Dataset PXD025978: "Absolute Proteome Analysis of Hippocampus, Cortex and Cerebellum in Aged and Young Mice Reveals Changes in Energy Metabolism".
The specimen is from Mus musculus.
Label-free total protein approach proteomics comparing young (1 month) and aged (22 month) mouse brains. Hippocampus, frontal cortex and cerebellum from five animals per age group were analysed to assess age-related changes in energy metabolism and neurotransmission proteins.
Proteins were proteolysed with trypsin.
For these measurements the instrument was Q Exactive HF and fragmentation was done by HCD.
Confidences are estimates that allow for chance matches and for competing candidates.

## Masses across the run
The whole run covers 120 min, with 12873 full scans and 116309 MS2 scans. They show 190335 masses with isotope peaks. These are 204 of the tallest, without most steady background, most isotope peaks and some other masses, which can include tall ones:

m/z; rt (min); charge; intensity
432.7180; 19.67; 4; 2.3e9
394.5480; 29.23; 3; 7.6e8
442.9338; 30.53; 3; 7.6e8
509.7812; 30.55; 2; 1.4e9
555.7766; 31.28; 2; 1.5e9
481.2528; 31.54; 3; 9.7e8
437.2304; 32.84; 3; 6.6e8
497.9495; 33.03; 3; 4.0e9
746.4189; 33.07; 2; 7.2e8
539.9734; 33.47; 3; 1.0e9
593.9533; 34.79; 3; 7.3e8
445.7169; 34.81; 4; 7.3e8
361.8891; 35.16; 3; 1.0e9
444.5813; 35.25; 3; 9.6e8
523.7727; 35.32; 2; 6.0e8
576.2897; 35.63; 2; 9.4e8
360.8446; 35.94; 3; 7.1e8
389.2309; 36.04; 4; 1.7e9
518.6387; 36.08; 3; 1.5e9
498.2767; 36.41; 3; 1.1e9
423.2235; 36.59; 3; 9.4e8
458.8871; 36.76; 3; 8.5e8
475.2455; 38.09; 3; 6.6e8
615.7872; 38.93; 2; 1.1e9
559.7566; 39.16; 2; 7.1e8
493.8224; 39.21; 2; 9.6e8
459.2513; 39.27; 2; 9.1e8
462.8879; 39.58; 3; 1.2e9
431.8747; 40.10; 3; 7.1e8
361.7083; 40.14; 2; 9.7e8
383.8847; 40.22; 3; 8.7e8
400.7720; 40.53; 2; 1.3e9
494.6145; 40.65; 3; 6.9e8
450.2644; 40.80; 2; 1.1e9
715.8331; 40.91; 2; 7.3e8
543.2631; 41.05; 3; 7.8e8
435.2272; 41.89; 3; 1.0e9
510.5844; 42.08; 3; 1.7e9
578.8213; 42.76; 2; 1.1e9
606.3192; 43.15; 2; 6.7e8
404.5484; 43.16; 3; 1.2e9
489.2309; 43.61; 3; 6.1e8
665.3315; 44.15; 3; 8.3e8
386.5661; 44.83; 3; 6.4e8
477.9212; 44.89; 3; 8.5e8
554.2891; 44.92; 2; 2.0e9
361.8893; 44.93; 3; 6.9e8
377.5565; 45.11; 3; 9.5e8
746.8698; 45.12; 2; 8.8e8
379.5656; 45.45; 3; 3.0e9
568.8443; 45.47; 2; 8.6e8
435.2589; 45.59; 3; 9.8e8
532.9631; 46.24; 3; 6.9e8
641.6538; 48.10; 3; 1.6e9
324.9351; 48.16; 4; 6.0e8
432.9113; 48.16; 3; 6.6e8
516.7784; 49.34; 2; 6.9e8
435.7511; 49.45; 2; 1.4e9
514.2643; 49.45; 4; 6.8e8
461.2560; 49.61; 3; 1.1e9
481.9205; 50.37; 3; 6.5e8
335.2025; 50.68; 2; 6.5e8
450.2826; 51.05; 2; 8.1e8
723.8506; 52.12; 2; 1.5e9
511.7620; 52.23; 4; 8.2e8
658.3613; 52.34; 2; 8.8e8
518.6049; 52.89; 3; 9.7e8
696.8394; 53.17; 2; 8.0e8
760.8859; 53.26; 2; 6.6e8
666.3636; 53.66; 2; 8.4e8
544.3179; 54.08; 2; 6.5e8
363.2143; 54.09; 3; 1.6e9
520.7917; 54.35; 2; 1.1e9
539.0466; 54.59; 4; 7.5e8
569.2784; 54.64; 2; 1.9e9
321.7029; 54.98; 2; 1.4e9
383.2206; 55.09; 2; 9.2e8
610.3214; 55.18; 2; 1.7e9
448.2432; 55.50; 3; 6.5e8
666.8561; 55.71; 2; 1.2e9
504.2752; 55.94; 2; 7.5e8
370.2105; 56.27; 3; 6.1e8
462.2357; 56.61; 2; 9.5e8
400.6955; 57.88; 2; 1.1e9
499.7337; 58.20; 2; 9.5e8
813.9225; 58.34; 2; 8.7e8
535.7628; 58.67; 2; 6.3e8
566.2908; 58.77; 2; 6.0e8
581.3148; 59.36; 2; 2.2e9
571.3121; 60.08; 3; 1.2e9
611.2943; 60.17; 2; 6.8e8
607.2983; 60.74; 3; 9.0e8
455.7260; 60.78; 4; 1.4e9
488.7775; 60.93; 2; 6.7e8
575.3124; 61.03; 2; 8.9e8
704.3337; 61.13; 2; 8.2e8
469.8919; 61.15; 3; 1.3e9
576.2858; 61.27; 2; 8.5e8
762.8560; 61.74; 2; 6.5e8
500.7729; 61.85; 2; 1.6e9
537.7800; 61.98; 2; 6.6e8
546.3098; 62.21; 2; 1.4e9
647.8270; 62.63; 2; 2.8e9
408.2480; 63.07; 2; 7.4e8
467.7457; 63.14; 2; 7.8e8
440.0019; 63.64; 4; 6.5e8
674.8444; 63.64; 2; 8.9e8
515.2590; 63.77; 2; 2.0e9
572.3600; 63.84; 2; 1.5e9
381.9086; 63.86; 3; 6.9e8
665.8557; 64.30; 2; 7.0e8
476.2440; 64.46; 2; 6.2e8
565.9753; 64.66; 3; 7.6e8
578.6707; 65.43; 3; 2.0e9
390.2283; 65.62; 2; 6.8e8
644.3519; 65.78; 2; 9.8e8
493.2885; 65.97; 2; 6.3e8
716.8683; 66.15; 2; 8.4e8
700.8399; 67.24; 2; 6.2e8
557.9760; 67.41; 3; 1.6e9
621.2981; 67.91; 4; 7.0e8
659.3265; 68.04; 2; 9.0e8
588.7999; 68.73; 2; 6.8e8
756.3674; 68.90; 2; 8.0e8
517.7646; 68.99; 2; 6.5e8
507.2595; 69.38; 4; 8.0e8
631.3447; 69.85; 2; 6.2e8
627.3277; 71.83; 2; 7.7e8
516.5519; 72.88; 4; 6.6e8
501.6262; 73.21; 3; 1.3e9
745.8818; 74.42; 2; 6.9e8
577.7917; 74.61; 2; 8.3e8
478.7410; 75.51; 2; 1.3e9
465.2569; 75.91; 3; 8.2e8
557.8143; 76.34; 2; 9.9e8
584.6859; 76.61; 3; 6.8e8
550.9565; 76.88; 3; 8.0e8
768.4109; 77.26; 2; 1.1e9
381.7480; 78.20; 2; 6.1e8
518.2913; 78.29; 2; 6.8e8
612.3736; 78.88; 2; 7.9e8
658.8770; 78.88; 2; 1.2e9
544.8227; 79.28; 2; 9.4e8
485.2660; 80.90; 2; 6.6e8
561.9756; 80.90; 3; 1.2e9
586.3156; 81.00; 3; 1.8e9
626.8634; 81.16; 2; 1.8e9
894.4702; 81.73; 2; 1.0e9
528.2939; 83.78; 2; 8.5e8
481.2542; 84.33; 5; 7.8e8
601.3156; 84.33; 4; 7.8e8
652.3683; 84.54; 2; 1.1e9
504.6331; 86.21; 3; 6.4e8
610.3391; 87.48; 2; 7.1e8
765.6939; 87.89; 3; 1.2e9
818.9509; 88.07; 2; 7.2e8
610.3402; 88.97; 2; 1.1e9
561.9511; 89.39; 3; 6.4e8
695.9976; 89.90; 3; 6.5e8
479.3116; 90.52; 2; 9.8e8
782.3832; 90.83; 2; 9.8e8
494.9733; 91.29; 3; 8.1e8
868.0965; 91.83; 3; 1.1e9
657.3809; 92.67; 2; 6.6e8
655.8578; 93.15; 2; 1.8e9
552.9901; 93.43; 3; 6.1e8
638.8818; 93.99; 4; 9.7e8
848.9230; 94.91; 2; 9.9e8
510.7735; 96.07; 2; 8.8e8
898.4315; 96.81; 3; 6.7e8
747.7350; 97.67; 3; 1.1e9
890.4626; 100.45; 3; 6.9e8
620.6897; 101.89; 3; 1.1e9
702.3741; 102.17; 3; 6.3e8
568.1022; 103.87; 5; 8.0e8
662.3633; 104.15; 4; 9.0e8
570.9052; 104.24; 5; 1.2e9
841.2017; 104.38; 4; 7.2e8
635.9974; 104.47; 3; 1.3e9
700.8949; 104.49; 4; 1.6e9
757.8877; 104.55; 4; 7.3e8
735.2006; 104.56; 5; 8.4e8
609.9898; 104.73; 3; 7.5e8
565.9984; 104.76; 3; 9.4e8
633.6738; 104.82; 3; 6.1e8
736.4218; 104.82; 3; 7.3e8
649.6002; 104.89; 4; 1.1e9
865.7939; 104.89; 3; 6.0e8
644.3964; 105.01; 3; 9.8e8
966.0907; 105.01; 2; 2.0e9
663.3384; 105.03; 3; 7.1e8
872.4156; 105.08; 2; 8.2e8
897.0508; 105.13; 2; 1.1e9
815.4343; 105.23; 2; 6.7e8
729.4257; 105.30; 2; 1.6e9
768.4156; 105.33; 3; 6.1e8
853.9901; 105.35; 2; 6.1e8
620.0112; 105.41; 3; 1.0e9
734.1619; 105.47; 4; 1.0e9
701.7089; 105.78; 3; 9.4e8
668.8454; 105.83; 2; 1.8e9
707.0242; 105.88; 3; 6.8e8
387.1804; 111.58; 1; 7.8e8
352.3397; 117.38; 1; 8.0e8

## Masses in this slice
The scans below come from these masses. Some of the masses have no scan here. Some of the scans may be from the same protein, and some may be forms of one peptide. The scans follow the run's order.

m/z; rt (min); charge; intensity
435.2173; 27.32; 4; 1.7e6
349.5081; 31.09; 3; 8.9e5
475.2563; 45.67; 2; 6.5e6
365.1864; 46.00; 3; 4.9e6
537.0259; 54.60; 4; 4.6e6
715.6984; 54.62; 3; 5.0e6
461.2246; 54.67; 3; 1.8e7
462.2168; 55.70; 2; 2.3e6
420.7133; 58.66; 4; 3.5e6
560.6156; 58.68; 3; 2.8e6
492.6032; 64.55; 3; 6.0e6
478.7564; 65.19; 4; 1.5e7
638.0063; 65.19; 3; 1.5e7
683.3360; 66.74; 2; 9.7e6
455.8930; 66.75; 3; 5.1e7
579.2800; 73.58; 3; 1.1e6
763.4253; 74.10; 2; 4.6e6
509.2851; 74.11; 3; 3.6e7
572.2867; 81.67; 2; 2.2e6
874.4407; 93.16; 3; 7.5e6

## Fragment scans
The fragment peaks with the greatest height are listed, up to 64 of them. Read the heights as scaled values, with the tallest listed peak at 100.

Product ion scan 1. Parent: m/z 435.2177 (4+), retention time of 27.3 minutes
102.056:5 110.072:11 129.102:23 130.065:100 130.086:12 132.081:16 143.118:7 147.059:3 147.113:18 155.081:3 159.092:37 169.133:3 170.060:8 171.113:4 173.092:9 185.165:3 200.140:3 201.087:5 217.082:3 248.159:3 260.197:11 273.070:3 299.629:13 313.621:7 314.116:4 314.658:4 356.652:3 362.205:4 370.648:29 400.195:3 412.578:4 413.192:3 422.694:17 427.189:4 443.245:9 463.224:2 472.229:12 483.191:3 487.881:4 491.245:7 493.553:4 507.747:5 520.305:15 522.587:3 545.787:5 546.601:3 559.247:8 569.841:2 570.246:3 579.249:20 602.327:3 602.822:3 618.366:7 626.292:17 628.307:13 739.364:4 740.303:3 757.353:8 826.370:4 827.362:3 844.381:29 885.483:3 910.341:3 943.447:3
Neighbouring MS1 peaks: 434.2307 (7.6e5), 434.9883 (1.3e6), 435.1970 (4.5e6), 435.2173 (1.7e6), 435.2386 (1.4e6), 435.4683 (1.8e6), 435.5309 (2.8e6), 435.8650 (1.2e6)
Proposed peptide: DRNCHNLPEGRADLK - 0.90
Source protein: Scrapie-responsive protein 1 (Scrg1, O88745)
Assignments:
  102.056 imm E
  110.072 imm H
  129.102 y1-H2O
  130.086 y1-NH3
  147.113 y1
  260.197 y2
  313.621 b5(2+)
  370.648 b6(2+)
  427.189 b7(2+)
  443.245 y8(2+)
  493.553 b13(3+)
  740.303 b6
  885.483 y8
Looks chimeric with: WCAVSEHENTK (3+, m/z 435.20): y2 248.159, y3 362.205, y4 491.245, y5 628.307, y7 844.381, y8 943.447

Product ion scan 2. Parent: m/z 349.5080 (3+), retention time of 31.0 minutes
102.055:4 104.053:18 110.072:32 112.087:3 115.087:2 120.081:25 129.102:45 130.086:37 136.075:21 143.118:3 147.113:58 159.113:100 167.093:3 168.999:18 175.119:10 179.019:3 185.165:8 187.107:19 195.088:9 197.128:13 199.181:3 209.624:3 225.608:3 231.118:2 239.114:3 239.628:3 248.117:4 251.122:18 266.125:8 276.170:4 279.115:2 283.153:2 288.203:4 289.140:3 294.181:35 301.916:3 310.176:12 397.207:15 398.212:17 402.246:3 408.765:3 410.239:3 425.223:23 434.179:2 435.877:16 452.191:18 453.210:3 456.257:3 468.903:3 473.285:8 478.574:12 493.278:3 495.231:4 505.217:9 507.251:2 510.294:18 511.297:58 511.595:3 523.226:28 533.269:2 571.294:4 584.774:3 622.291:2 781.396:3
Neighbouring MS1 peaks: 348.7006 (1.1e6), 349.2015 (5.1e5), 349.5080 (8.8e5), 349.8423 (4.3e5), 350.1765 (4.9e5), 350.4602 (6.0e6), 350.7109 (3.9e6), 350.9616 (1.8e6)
Proposed peptide: AGHGEAVMFK - 0.99
Source protein: Protein-arginine deiminase type-2 (Padi2, Q08642)
Assignments:
  102.055 imm E
  104.053 imm M
  110.072 imm H
  120.081 imm F
  129.102 y1-H2O
  130.086 y1-NH3
  147.113 y1
  248.117 b3-H2O
  266.125 b3
  276.170 y2-H2O
  294.181 y2
  425.223 y3
  434.179 b5-H2O
  452.191 b5
  495.231 a6
  505.217 b6-H2O
  523.226 b6
  622.291 b7
  781.396 y7

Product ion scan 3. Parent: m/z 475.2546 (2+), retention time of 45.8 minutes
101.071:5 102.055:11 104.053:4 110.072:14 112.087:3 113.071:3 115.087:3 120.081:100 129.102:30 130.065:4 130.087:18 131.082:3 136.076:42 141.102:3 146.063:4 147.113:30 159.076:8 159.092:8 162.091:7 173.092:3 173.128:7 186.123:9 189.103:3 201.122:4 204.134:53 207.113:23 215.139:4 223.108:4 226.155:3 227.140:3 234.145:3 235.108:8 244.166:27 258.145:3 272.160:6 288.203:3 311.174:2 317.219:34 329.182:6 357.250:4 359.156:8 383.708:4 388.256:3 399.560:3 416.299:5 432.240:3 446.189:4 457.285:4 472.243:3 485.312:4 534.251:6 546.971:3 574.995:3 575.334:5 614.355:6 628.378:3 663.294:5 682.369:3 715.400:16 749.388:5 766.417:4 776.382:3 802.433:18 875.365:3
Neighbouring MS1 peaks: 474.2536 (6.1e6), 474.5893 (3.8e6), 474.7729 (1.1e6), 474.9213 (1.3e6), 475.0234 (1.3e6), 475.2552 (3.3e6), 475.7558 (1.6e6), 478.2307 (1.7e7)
Proposed peptide: FSTEQLPK - 0.99
Source protein: Transcription factor A, mitochondrial (Tfam, P40630)
Assignments:
  101.071 imm Q
  102.055 imm E
  120.081 imm F
  129.102 y1-H2O
  130.087 y1-NH3
  147.113 y1
  207.113 a2
  226.155 y2-H2O
  227.140 y2-NH3
  235.108 b2
  244.166 y2
  357.250 y3
  359.156 TEQ internal
  446.189 STEQ internal
  472.243 TEQL internal
  485.312 y4
  614.355 y5
  715.400 y6
  802.433 y7

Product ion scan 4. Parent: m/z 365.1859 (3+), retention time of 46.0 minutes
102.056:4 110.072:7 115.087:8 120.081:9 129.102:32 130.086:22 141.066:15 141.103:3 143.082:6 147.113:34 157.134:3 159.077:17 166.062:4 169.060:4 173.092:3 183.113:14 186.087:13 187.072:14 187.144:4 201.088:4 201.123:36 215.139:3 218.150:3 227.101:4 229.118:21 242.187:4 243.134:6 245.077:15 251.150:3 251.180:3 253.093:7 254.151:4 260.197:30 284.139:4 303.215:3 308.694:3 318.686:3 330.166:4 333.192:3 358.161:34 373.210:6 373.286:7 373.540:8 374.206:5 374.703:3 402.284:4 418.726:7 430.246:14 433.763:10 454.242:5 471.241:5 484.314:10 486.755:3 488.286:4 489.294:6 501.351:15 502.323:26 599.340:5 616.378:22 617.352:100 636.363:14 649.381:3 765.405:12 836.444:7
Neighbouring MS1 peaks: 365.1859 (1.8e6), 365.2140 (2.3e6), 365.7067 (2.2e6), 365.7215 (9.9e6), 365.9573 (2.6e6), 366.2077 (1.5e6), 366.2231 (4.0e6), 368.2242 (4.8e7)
Proposed peptide: ADAAEFWRK - 0.99
Source protein: E3 ubiquitin-protein ligase CBL-B (Cblb, Q3TTA7) (or a close relative)
Assignments:
  102.056 imm E
  120.081 imm F
  129.102 y1-H2O
  130.086 y1-NH3
  147.113 y1
  159.077 a2
  169.060 b2-H2O
  187.072 b2
  303.215 y2
  318.686 y4(2+)
  418.726 y6(2+)
  454.242 y7(2+)
  489.294 y3
  636.363 y4
  765.405 y5
  836.444 y6

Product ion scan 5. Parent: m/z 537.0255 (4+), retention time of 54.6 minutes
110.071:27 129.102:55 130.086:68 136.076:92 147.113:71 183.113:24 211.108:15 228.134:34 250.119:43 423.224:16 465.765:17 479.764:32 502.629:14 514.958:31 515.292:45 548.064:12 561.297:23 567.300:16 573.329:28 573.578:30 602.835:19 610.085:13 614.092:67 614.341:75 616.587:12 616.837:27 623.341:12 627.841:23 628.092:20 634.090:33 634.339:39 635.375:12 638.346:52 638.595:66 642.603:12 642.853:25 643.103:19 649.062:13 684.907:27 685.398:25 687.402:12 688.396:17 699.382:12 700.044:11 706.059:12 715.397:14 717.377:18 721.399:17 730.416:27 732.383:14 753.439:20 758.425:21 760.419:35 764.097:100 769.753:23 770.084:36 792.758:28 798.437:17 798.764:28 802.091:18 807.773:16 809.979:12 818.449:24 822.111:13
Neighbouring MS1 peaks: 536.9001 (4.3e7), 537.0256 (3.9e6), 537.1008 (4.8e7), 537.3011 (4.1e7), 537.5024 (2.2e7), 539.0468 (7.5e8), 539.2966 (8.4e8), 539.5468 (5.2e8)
Proposed peptide: RPRSAYNIYVSESFQEAK - 0.60
Source protein: Transcription factor A, mitochondrial (Tfam, P40630), if the peptide is right
Assignments:
  129.102 y1-H2O
  130.086 y1-NH3
  136.076 imm Y
  147.113 y1
  423.224 b7(2+)
  479.764 b8(2+)
  561.297 b9(2+)

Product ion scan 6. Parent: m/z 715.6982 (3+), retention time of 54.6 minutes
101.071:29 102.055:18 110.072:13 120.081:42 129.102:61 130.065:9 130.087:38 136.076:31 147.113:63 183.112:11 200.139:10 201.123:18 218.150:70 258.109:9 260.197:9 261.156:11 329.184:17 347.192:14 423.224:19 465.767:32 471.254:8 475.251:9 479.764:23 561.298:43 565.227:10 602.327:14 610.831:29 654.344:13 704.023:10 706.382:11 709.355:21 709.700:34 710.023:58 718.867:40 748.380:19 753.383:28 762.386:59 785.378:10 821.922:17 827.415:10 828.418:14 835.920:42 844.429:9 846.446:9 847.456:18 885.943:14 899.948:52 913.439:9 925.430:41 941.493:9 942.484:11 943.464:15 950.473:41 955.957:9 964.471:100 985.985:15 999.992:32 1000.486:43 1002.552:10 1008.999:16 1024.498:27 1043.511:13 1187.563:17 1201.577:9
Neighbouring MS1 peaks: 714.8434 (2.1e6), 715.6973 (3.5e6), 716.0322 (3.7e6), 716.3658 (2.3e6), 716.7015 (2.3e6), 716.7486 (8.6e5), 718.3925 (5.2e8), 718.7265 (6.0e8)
Proposed peptide: RPRSAYNIYVSESFQEAK - 0.99
Source protein: Transcription factor A, mitochondrial (Tfam, P40630)
Assignments:
  101.071 imm Q
  102.055 imm E
  120.081 imm F
  129.102 y1-H2O
  130.087 y1-NH3
  136.076 imm Y
  147.113 y1
  200.139 y2-H2O
  201.123 y2-NH3
  218.150 y2
  258.109 QE internal
  329.184 y3-H2O
  347.192 y3
  423.224 b7(2+)
  471.254 b8-NH3(2+)
  475.251 y4
  479.764 b8(2+)
  561.298 b9(2+)
  602.327 b10-NH3(2+)
  610.831 b10(2+)
  654.344 b11(2+)
  709.355 y6
  709.700 precursor-H2O(3+)
  710.023 precursor-NH3(3+)
  718.867 b12(2+)
  753.383 b13-H2O(2+)
  762.386 b13(2+)
  828.418 b7-NH3
  835.920 b14(2+)
  899.948 b15(2+)
  925.430 y8
  941.493 b8-NH3
  955.957 b16-NH3(2+)
  964.471 b16(2+)
  985.985 y17-H2O(2+)
  999.992 b17(2+)
  1000.486 b17(2+) isotope
  1024.498 y9
  1187.563 y10

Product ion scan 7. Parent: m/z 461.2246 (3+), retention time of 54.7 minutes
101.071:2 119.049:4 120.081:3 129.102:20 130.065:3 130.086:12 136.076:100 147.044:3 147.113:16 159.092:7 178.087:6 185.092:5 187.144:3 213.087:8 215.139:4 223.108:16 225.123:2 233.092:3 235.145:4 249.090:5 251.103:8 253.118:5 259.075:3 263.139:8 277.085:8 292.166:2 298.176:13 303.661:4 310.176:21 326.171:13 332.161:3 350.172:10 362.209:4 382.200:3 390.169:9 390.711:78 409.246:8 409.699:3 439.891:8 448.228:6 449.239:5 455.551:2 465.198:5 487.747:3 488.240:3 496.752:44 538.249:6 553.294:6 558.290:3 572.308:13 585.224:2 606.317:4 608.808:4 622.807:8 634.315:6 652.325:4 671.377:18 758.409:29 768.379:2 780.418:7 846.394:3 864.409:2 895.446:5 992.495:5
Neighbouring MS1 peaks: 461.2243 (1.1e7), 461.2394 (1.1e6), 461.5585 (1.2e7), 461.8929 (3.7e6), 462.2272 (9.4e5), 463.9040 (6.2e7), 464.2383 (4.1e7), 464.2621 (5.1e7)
Proposed peptide: M[+15.9949]ELPDYRQWK - 0.99
Source protein: NADH dehydrogenase [ubiquinone] 1 beta subcomplex subunit 3 (Ndufb3, Q9CQZ6)
Assignments:
  101.071 imm Q
  129.102 y1-H2O
  130.086 y1-NH3
  136.076 imm Y
  147.113 y1
  159.092 imm W
  213.087 b2-CH4SO
  249.090 a2
  259.075 b2-H2O
  277.085 b2
  326.171 b3-CH4SO
  382.200 y5-NH3(2+)
  390.169 b3
  390.711 y5(2+)
  439.891 precursor-CH4SO(3+)
  448.228 y6(2+)
  455.551 precursor-NH3(3+)
  487.747 y7-H2O(2+)
  488.240 y7-NH3(2+)
  496.752 y7(2+)
  538.249 b5-CH4SO
  553.294 y8(2+)
  608.808 y9-H2O(2+)
  780.418 y5
  846.394 PDYRQW internal
  895.446 y6
  992.495 y7

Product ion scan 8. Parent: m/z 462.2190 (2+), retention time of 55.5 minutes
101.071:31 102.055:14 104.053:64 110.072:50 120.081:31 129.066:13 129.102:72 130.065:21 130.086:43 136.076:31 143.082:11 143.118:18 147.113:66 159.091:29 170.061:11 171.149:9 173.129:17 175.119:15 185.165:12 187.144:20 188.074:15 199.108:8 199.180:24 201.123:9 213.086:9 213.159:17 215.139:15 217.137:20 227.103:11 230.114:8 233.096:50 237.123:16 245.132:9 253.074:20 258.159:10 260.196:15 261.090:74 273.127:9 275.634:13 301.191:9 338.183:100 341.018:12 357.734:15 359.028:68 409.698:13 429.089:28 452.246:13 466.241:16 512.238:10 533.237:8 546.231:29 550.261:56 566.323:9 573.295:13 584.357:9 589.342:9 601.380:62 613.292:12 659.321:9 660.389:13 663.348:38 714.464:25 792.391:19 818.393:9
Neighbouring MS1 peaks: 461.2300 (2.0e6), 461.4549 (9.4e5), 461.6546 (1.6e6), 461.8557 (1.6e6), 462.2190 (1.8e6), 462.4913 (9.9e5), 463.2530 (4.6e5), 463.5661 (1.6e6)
Proposed peptide: MELPDYR - 0.75
Source protein: NADH dehydrogenase [ubiquinone] 1 beta subcomplex subunit 3 (Ndufb3, Q9CQZ6), if the peptide is right
Assignments:
  102.055 imm E
  104.053 imm M
  136.076 imm Y
  175.119 y1
  233.096 a2
  261.090 b2
  275.634 y4(2+)
  338.183 y2
  533.237 y4-NH3
  550.261 y4
  663.348 y5
  792.391 y6
Looks chimeric with: GATLSHHNIVNNSMLIGQRLK (5+, m/z 461.45): b2 129.066, y1 147.113, b3 230.114, y2 260.196, y5 601.380, y6 714.464, b8 818.393

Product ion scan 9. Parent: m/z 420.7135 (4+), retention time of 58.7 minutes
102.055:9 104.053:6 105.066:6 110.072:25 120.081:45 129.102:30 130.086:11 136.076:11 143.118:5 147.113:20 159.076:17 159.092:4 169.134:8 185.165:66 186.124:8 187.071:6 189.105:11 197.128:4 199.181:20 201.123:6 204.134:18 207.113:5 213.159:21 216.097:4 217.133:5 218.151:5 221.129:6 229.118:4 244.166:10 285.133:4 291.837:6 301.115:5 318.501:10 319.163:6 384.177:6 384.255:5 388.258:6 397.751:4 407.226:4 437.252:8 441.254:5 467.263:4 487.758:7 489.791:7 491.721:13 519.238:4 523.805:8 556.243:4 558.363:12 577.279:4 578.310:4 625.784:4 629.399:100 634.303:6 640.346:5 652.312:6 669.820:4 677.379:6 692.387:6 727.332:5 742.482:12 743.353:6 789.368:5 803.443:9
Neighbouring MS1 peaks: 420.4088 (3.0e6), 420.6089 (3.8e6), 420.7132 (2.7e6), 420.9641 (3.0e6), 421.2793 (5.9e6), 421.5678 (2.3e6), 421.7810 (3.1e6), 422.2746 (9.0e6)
Proposed peptide: LIDANVQHHFWDGK - 0.99
Source protein: Scrapie-responsive protein 1 (Scrg1, O88745)
Assignments:
  110.072 imm H
  120.081 imm F
  129.102 y1-H2O
  130.086 y1-NH3
  147.113 y1
  159.092 imm W
  186.124 y2-H2O
  199.181 a2
  204.134 y2
  301.115 DAN internal
  319.163 y3
  519.238 y8-NH3(2+)
  577.279 y9(2+)
  625.784 y10-NH3(2+)
  634.303 y10(2+)
  652.312 y5
  669.820 y11(2+)
  727.332 y12(2+)
  789.368 y6
Looks chimeric with: VIAGIGLAK (2+, m/z 421.28): b2 213.159, y2 218.151, y4 388.258, y6 558.363, y7 629.399, y8 742.482

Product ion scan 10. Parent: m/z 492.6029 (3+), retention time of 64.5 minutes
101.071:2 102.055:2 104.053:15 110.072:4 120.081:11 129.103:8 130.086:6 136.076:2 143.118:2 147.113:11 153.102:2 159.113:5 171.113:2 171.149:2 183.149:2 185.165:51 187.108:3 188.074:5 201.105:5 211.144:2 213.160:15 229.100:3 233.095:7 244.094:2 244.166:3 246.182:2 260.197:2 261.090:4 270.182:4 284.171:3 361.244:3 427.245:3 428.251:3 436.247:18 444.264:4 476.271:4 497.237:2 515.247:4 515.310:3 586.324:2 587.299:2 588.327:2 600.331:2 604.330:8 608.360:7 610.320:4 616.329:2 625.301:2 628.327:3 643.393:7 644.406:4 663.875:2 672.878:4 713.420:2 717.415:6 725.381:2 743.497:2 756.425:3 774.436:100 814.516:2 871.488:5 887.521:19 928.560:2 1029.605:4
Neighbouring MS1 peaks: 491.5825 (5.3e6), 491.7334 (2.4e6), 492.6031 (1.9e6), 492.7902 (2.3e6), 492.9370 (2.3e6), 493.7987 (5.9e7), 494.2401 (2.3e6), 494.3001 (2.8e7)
Proposed peptide: no reliable match

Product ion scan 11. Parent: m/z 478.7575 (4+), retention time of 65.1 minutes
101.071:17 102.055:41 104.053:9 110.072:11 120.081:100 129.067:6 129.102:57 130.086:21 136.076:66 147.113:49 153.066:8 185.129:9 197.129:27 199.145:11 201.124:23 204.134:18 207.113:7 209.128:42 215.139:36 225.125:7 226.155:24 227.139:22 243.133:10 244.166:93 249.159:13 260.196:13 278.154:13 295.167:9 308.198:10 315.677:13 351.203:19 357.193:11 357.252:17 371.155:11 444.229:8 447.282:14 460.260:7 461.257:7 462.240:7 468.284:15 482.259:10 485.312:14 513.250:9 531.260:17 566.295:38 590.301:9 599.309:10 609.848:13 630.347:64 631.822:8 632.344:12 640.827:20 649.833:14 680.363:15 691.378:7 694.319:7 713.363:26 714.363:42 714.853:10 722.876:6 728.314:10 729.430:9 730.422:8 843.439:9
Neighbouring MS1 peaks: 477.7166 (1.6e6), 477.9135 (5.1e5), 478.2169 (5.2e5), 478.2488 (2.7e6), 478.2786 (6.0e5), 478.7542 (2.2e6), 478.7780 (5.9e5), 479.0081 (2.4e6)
Relative to scan 3, this peptide measures about 962.51 Da heavier. Recurring here: that scan's y1, y2, y3 and y4.
Proposed peptide: KPMSSYLRFSTEQLPK - 0.99
Source protein: Transcription factor A, mitochondrial (Tfam, P40630)
Assignments:
  101.071 imm Q
  102.055 imm E
  104.053 imm M
  120.081 imm F
  129.102 y1-H2O
  130.086 y1-NH3
  136.076 imm Y
  147.113 y1
  209.128 b2-NH3
  226.155 b2
  227.139 y2-NH3
  244.166 y2
  357.193 b3
  357.252 y3
  444.229 b4
  461.257 y11(3+)
  468.284 y4-NH3
  482.259 b8(2+)
  485.312 y4
  513.250 b5-H2O
  531.260 b5
  590.301 b10-H2O(2+)
  599.309 b10(2+)
  609.848 y10(2+)
  640.827 b11-H2O(2+)
  649.833 b11(2+)
  691.378 y11(2+)
  694.319 b6
  714.363 b12(2+)

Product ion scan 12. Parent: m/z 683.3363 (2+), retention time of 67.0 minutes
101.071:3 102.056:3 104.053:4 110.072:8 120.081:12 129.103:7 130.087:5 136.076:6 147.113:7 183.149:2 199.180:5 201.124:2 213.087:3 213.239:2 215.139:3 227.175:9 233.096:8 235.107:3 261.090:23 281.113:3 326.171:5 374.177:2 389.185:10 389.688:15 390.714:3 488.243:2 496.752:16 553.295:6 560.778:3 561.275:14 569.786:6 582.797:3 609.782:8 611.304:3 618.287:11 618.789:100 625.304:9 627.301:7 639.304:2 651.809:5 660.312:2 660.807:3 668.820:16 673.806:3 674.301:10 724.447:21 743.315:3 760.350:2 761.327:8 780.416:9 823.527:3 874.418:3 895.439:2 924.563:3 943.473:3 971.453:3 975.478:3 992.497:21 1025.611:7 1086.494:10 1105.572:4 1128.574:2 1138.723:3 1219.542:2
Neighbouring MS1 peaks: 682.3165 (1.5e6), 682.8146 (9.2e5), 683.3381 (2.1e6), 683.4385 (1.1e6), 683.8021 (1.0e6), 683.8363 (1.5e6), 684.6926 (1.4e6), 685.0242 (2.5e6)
Compared with scan 7, the neutral mass is about 15.99 Da lighter. Recurring here: scan 7's y1, y5, y5(2+), y6, y7, y7(2+) and y8(2+). Shifted by that mass: scan 7's b2 to 261.090, b3 to 374.177.
Proposed peptide: MELPDYRQWK - 0.99
Source protein: NADH dehydrogenase [ubiquinone] 1 beta subcomplex subunit 3 (Ndufb3, Q9CQZ6)
Assignments:
  101.071 imm Q
  102.056 imm E
  104.053 imm M
  129.103 y1-H2O
  130.087 y1-NH3
  136.076 imm Y
  147.113 y1
  233.096 a2
  261.090 b2
  326.171 LPD internal
  374.177 b3
  390.714 y5(2+)
  488.243 y7-NH3(2+)
  496.752 y7(2+)
  553.295 y8(2+)
  660.312 PDYRQ internal
  780.416 y5
  895.439 y6
  975.478 y7-NH3
  992.497 y7
  1105.572 y8
  1219.542 b9

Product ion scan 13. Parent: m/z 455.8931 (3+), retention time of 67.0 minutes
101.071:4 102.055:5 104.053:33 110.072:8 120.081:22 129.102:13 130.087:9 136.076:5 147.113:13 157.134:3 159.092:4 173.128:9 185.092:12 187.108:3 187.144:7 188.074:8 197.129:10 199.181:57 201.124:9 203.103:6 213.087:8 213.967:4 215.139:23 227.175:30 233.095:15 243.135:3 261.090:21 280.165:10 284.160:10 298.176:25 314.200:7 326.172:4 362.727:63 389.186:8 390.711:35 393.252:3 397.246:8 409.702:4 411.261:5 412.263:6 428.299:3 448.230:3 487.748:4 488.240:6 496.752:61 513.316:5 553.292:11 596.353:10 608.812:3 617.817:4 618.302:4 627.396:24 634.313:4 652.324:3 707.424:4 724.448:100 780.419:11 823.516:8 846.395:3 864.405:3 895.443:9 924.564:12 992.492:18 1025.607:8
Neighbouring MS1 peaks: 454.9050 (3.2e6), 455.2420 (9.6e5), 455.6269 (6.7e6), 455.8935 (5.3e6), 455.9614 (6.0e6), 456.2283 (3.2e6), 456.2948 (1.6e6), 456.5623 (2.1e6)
Same neutral mass as scan 12, at another charge and at about the same time. The peaks in common include scan 12's b2, y1, y5, y5(2+), y6, y7, y7(2+) and y8(2+).
Proposed peptide: MELPDYRQWK - 0.99
Source protein: NADH dehydrogenase [ubiquinone] 1 beta subcomplex subunit 3 (Ndufb3, Q9CQZ6)
Assignments:
  101.071 imm Q
  102.055 imm E
  104.053 imm M
  129.102 y1-H2O
  130.087 y1-NH3
  136.076 imm Y
  147.113 y1
  159.092 imm W
  233.095 a2
  261.090 b2
  326.172 LPD internal
  390.711 y5(2+)
  448.230 y6(2+)
  487.748 y7-H2O(2+)
  488.240 y7-NH3(2+)
  496.752 y7(2+)
  553.292 y8(2+)
  608.812 y9-H2O(2+)
  617.817 y9(2+)
  634.313 YRQW internal
  780.419 y5
  846.395 PDYRQW internal
  895.443 y6
  992.492 y7
Looks chimeric with: ILITTVPPNLRK (3+, m/z 455.63): b2 227.175, y5 627.396, y6 724.448, y7 823.516, y8 924.564, y9 1025.607

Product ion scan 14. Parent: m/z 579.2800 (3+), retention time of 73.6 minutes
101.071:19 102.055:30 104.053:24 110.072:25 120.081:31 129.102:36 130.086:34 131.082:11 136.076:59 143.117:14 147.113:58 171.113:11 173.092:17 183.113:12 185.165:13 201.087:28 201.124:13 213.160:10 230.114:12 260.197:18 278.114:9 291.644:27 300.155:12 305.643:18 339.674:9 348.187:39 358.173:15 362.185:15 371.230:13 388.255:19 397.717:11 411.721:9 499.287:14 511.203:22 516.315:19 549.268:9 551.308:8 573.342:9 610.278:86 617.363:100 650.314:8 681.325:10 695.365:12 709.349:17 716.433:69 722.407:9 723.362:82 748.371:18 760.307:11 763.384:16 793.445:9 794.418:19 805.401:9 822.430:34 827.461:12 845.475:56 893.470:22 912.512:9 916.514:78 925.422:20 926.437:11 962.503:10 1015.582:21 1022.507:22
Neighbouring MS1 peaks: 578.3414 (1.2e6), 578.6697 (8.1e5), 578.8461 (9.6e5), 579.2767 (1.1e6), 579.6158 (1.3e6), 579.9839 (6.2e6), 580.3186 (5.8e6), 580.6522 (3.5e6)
Relative to scan 6, this peptide measures about 409.25 Da lighter. Recurring here: scan 6's y1, y6 and y8.
Proposed peptide: SAYNIYVSESFQEAK - 0.90
Source protein: Transcription factor A, mitochondrial (Tfam, P40630)
Assignments:
  101.071 imm Q
  102.055 imm E
  120.081 imm F
  129.102 y1-H2O
  130.086 y1-NH3
  131.082 a2
  136.076 imm Y
  147.113 y1
  201.124 y2-NH3
  549.268 b5
  709.349 y6
  925.422 y8

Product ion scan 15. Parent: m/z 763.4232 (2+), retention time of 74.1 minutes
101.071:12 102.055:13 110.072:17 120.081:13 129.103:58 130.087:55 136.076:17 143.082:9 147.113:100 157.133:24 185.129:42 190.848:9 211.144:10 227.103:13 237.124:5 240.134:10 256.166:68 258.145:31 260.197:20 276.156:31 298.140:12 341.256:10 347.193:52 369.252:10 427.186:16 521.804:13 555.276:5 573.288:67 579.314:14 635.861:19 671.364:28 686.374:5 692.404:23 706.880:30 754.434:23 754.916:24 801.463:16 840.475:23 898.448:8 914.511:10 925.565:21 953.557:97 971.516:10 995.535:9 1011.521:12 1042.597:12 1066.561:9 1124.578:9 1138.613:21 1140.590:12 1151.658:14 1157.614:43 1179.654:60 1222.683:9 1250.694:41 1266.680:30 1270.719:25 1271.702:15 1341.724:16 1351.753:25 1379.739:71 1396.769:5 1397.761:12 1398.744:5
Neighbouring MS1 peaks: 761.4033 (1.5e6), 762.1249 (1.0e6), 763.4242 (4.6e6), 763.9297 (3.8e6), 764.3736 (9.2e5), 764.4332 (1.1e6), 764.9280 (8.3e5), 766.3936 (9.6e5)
Proposed peptide: IAALWRELPEAEK - 0.99
Source protein: Transcription factor A, mitochondrial (Tfam, P40630)
Assignments:
  102.055 imm E
  129.103 y1-H2O
  130.087 y1-NH3
  147.113 y1
  157.133 a2
  185.129 b2
  211.144 LP internal
  227.103 PE internal
  256.166 b3
  258.145 y2-H2O
  276.156 y2
  298.140 PEA internal
  341.256 a4
  347.193 y3
  369.252 b4
  427.186 PEAE internal
  555.276 y5-H2O
  573.288 y5
  671.364 y11(2+)
  686.374 y6
  706.880 y12(2+)
  754.916 precursor-NH3(2+)
  840.475 b7
  925.565 a8
  953.557 b8
  971.516 y8
  1151.658 a10
  1179.654 b10
  1250.694 b11
  1341.724 y11
  1379.739 b12
Looks chimeric with: AALLDQIREGAQLK (2+, m/z 763.44): b2 143.082, y2 260.197, y7 801.463, y9 1042.597, b12 1266.680, y11 1270.719

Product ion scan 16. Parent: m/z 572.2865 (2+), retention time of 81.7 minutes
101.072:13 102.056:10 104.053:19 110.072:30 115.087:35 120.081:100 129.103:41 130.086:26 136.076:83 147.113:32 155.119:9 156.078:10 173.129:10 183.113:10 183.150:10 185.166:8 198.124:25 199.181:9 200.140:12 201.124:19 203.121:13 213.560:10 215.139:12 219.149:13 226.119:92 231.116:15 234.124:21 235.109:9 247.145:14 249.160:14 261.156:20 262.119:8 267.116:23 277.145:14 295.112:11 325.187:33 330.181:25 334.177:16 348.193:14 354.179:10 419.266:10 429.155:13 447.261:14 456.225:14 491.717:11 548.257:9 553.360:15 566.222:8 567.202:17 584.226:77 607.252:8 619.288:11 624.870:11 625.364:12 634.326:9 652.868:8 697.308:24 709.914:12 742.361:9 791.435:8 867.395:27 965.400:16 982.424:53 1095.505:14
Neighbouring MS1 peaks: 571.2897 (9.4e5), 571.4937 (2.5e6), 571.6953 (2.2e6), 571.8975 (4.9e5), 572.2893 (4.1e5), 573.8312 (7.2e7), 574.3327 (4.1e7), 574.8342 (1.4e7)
Proposed peptide: ISFVIPCNNH - 0.99
Source protein: Scrapie-responsive protein 1 (Scrg1, O88745)
Assignments:
  110.072 imm H
  120.081 imm F
  156.078 y1
  173.129 a2
  183.113 b2-H2O
  201.124 b2
  330.181 b3-H2O
  334.177 SFV internal
  348.193 b3
  419.266 a4
  429.155 PCNN internal
  447.261 b4
  567.202 y5-NH3
  584.226 y5
  697.308 y6

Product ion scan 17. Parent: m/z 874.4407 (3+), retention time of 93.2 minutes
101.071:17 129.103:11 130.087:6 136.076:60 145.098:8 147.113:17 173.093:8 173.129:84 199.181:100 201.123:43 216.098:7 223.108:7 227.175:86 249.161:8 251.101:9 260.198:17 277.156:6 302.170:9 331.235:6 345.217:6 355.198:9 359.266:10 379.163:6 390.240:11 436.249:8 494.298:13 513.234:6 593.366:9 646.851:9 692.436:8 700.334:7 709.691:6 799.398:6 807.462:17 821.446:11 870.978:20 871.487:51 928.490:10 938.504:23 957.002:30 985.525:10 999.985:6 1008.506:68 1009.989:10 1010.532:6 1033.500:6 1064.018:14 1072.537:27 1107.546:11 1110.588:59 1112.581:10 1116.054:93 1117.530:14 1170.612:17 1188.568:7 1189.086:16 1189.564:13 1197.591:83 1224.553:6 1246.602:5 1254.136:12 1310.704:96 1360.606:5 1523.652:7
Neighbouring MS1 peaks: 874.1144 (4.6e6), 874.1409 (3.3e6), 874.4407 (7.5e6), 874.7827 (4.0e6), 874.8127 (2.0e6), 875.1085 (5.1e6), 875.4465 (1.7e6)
Proposed peptide: ILYSQCGDVMRALGQNPTNAEVLK picked at isotope +1 - 0.90
Source protein: Myosin light polypeptide 6 (Myl6, Q60605)
Assignments:
  101.071 imm Q
  129.103 y1-H2O
  130.087 y1-NH3
  136.076 imm Y
  147.113 y1
  199.181 a2
  216.098 SQ internal
  223.108 YS-CO internal
  227.175 b2
  249.161 LY-CO internal
  251.101 YS internal
  260.198 y2
  277.156 LY internal
  359.266 y3
  379.163 YSQ internal
  390.240 b3
  436.249 y8(2+)
  513.234 PTNAE internal
  821.446 y15(2+)
  870.978 y16(2+)
  871.487 y8
  928.490 y17(2+)
  957.002 y18(2+)
  985.525 y9
  999.985 y19-NH3(2+)
  1008.506 y19(2+)
  1064.018 y20-NH3(2+)
  1072.537 y20(2+)
  1107.546 y21-NH3(2+)
  1116.054 y21(2+)
  1170.612 y11
  1188.568 y22-H2O(2+)
  1197.591 y22(2+)
  1254.136 y23(2+)

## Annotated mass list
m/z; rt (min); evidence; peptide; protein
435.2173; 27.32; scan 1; DRNCHNLPEGRADLK; Scrg1
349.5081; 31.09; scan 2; AGHGEAVMFK; Padi2
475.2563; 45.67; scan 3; FSTEQLPK; Tfam
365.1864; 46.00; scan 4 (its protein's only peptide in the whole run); ADAAEFWRK; Cblb (or a close relative) (rests on one peptide)
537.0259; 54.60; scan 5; RPRSAYNIYVSESFQEAK (uncertain); Tfam, if the peptide is right
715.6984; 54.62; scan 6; RPRSAYNIYVSESFQEAK; Tfam
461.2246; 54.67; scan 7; M[+15.9949]ELPDYRQWK; Ndufb3
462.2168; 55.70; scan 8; MELPDYR (uncertain); Ndufb3, if the peptide is right
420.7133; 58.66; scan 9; LIDANVQHHFWDGK; Scrg1
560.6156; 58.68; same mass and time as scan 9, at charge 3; LIDANVQHHFWDGK; Scrg1
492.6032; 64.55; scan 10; not assigned; -
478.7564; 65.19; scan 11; KPMSSYLRFSTEQLPK; Tfam
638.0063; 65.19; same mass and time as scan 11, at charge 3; KPMSSYLRFSTEQLPK; Tfam
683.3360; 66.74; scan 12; MELPDYRQWK; Ndufb3
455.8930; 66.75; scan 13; MELPDYRQWK; Ndufb3
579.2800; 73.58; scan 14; SAYNIYVSESFQEAK; Tfam
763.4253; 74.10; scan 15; IAALWRELPEAEK; Tfam
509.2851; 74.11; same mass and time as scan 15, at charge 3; IAALWRELPEAEK; Tfam
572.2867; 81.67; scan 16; ISFVIPCNNH; Scrg1
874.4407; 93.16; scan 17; ILYSQCGDVMRALGQNPTNAEVLK picked at isotope +1; Myl6

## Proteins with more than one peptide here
- Scans 1, 9 and 16: 3 peptides of Scrapie-responsive protein 1 (Scrg1, O88745). These scans cover residues 35-63 and 89-98 of its 98 residues.
- Scans 3, 6, 11, 14 and 15: 5 peptides of Transcription factor A, mitochondrial (Tfam, P40630). These scans cover residues 51-66, 83-95 and 156-173 of its 243 residues. Scan 5 may belong here too.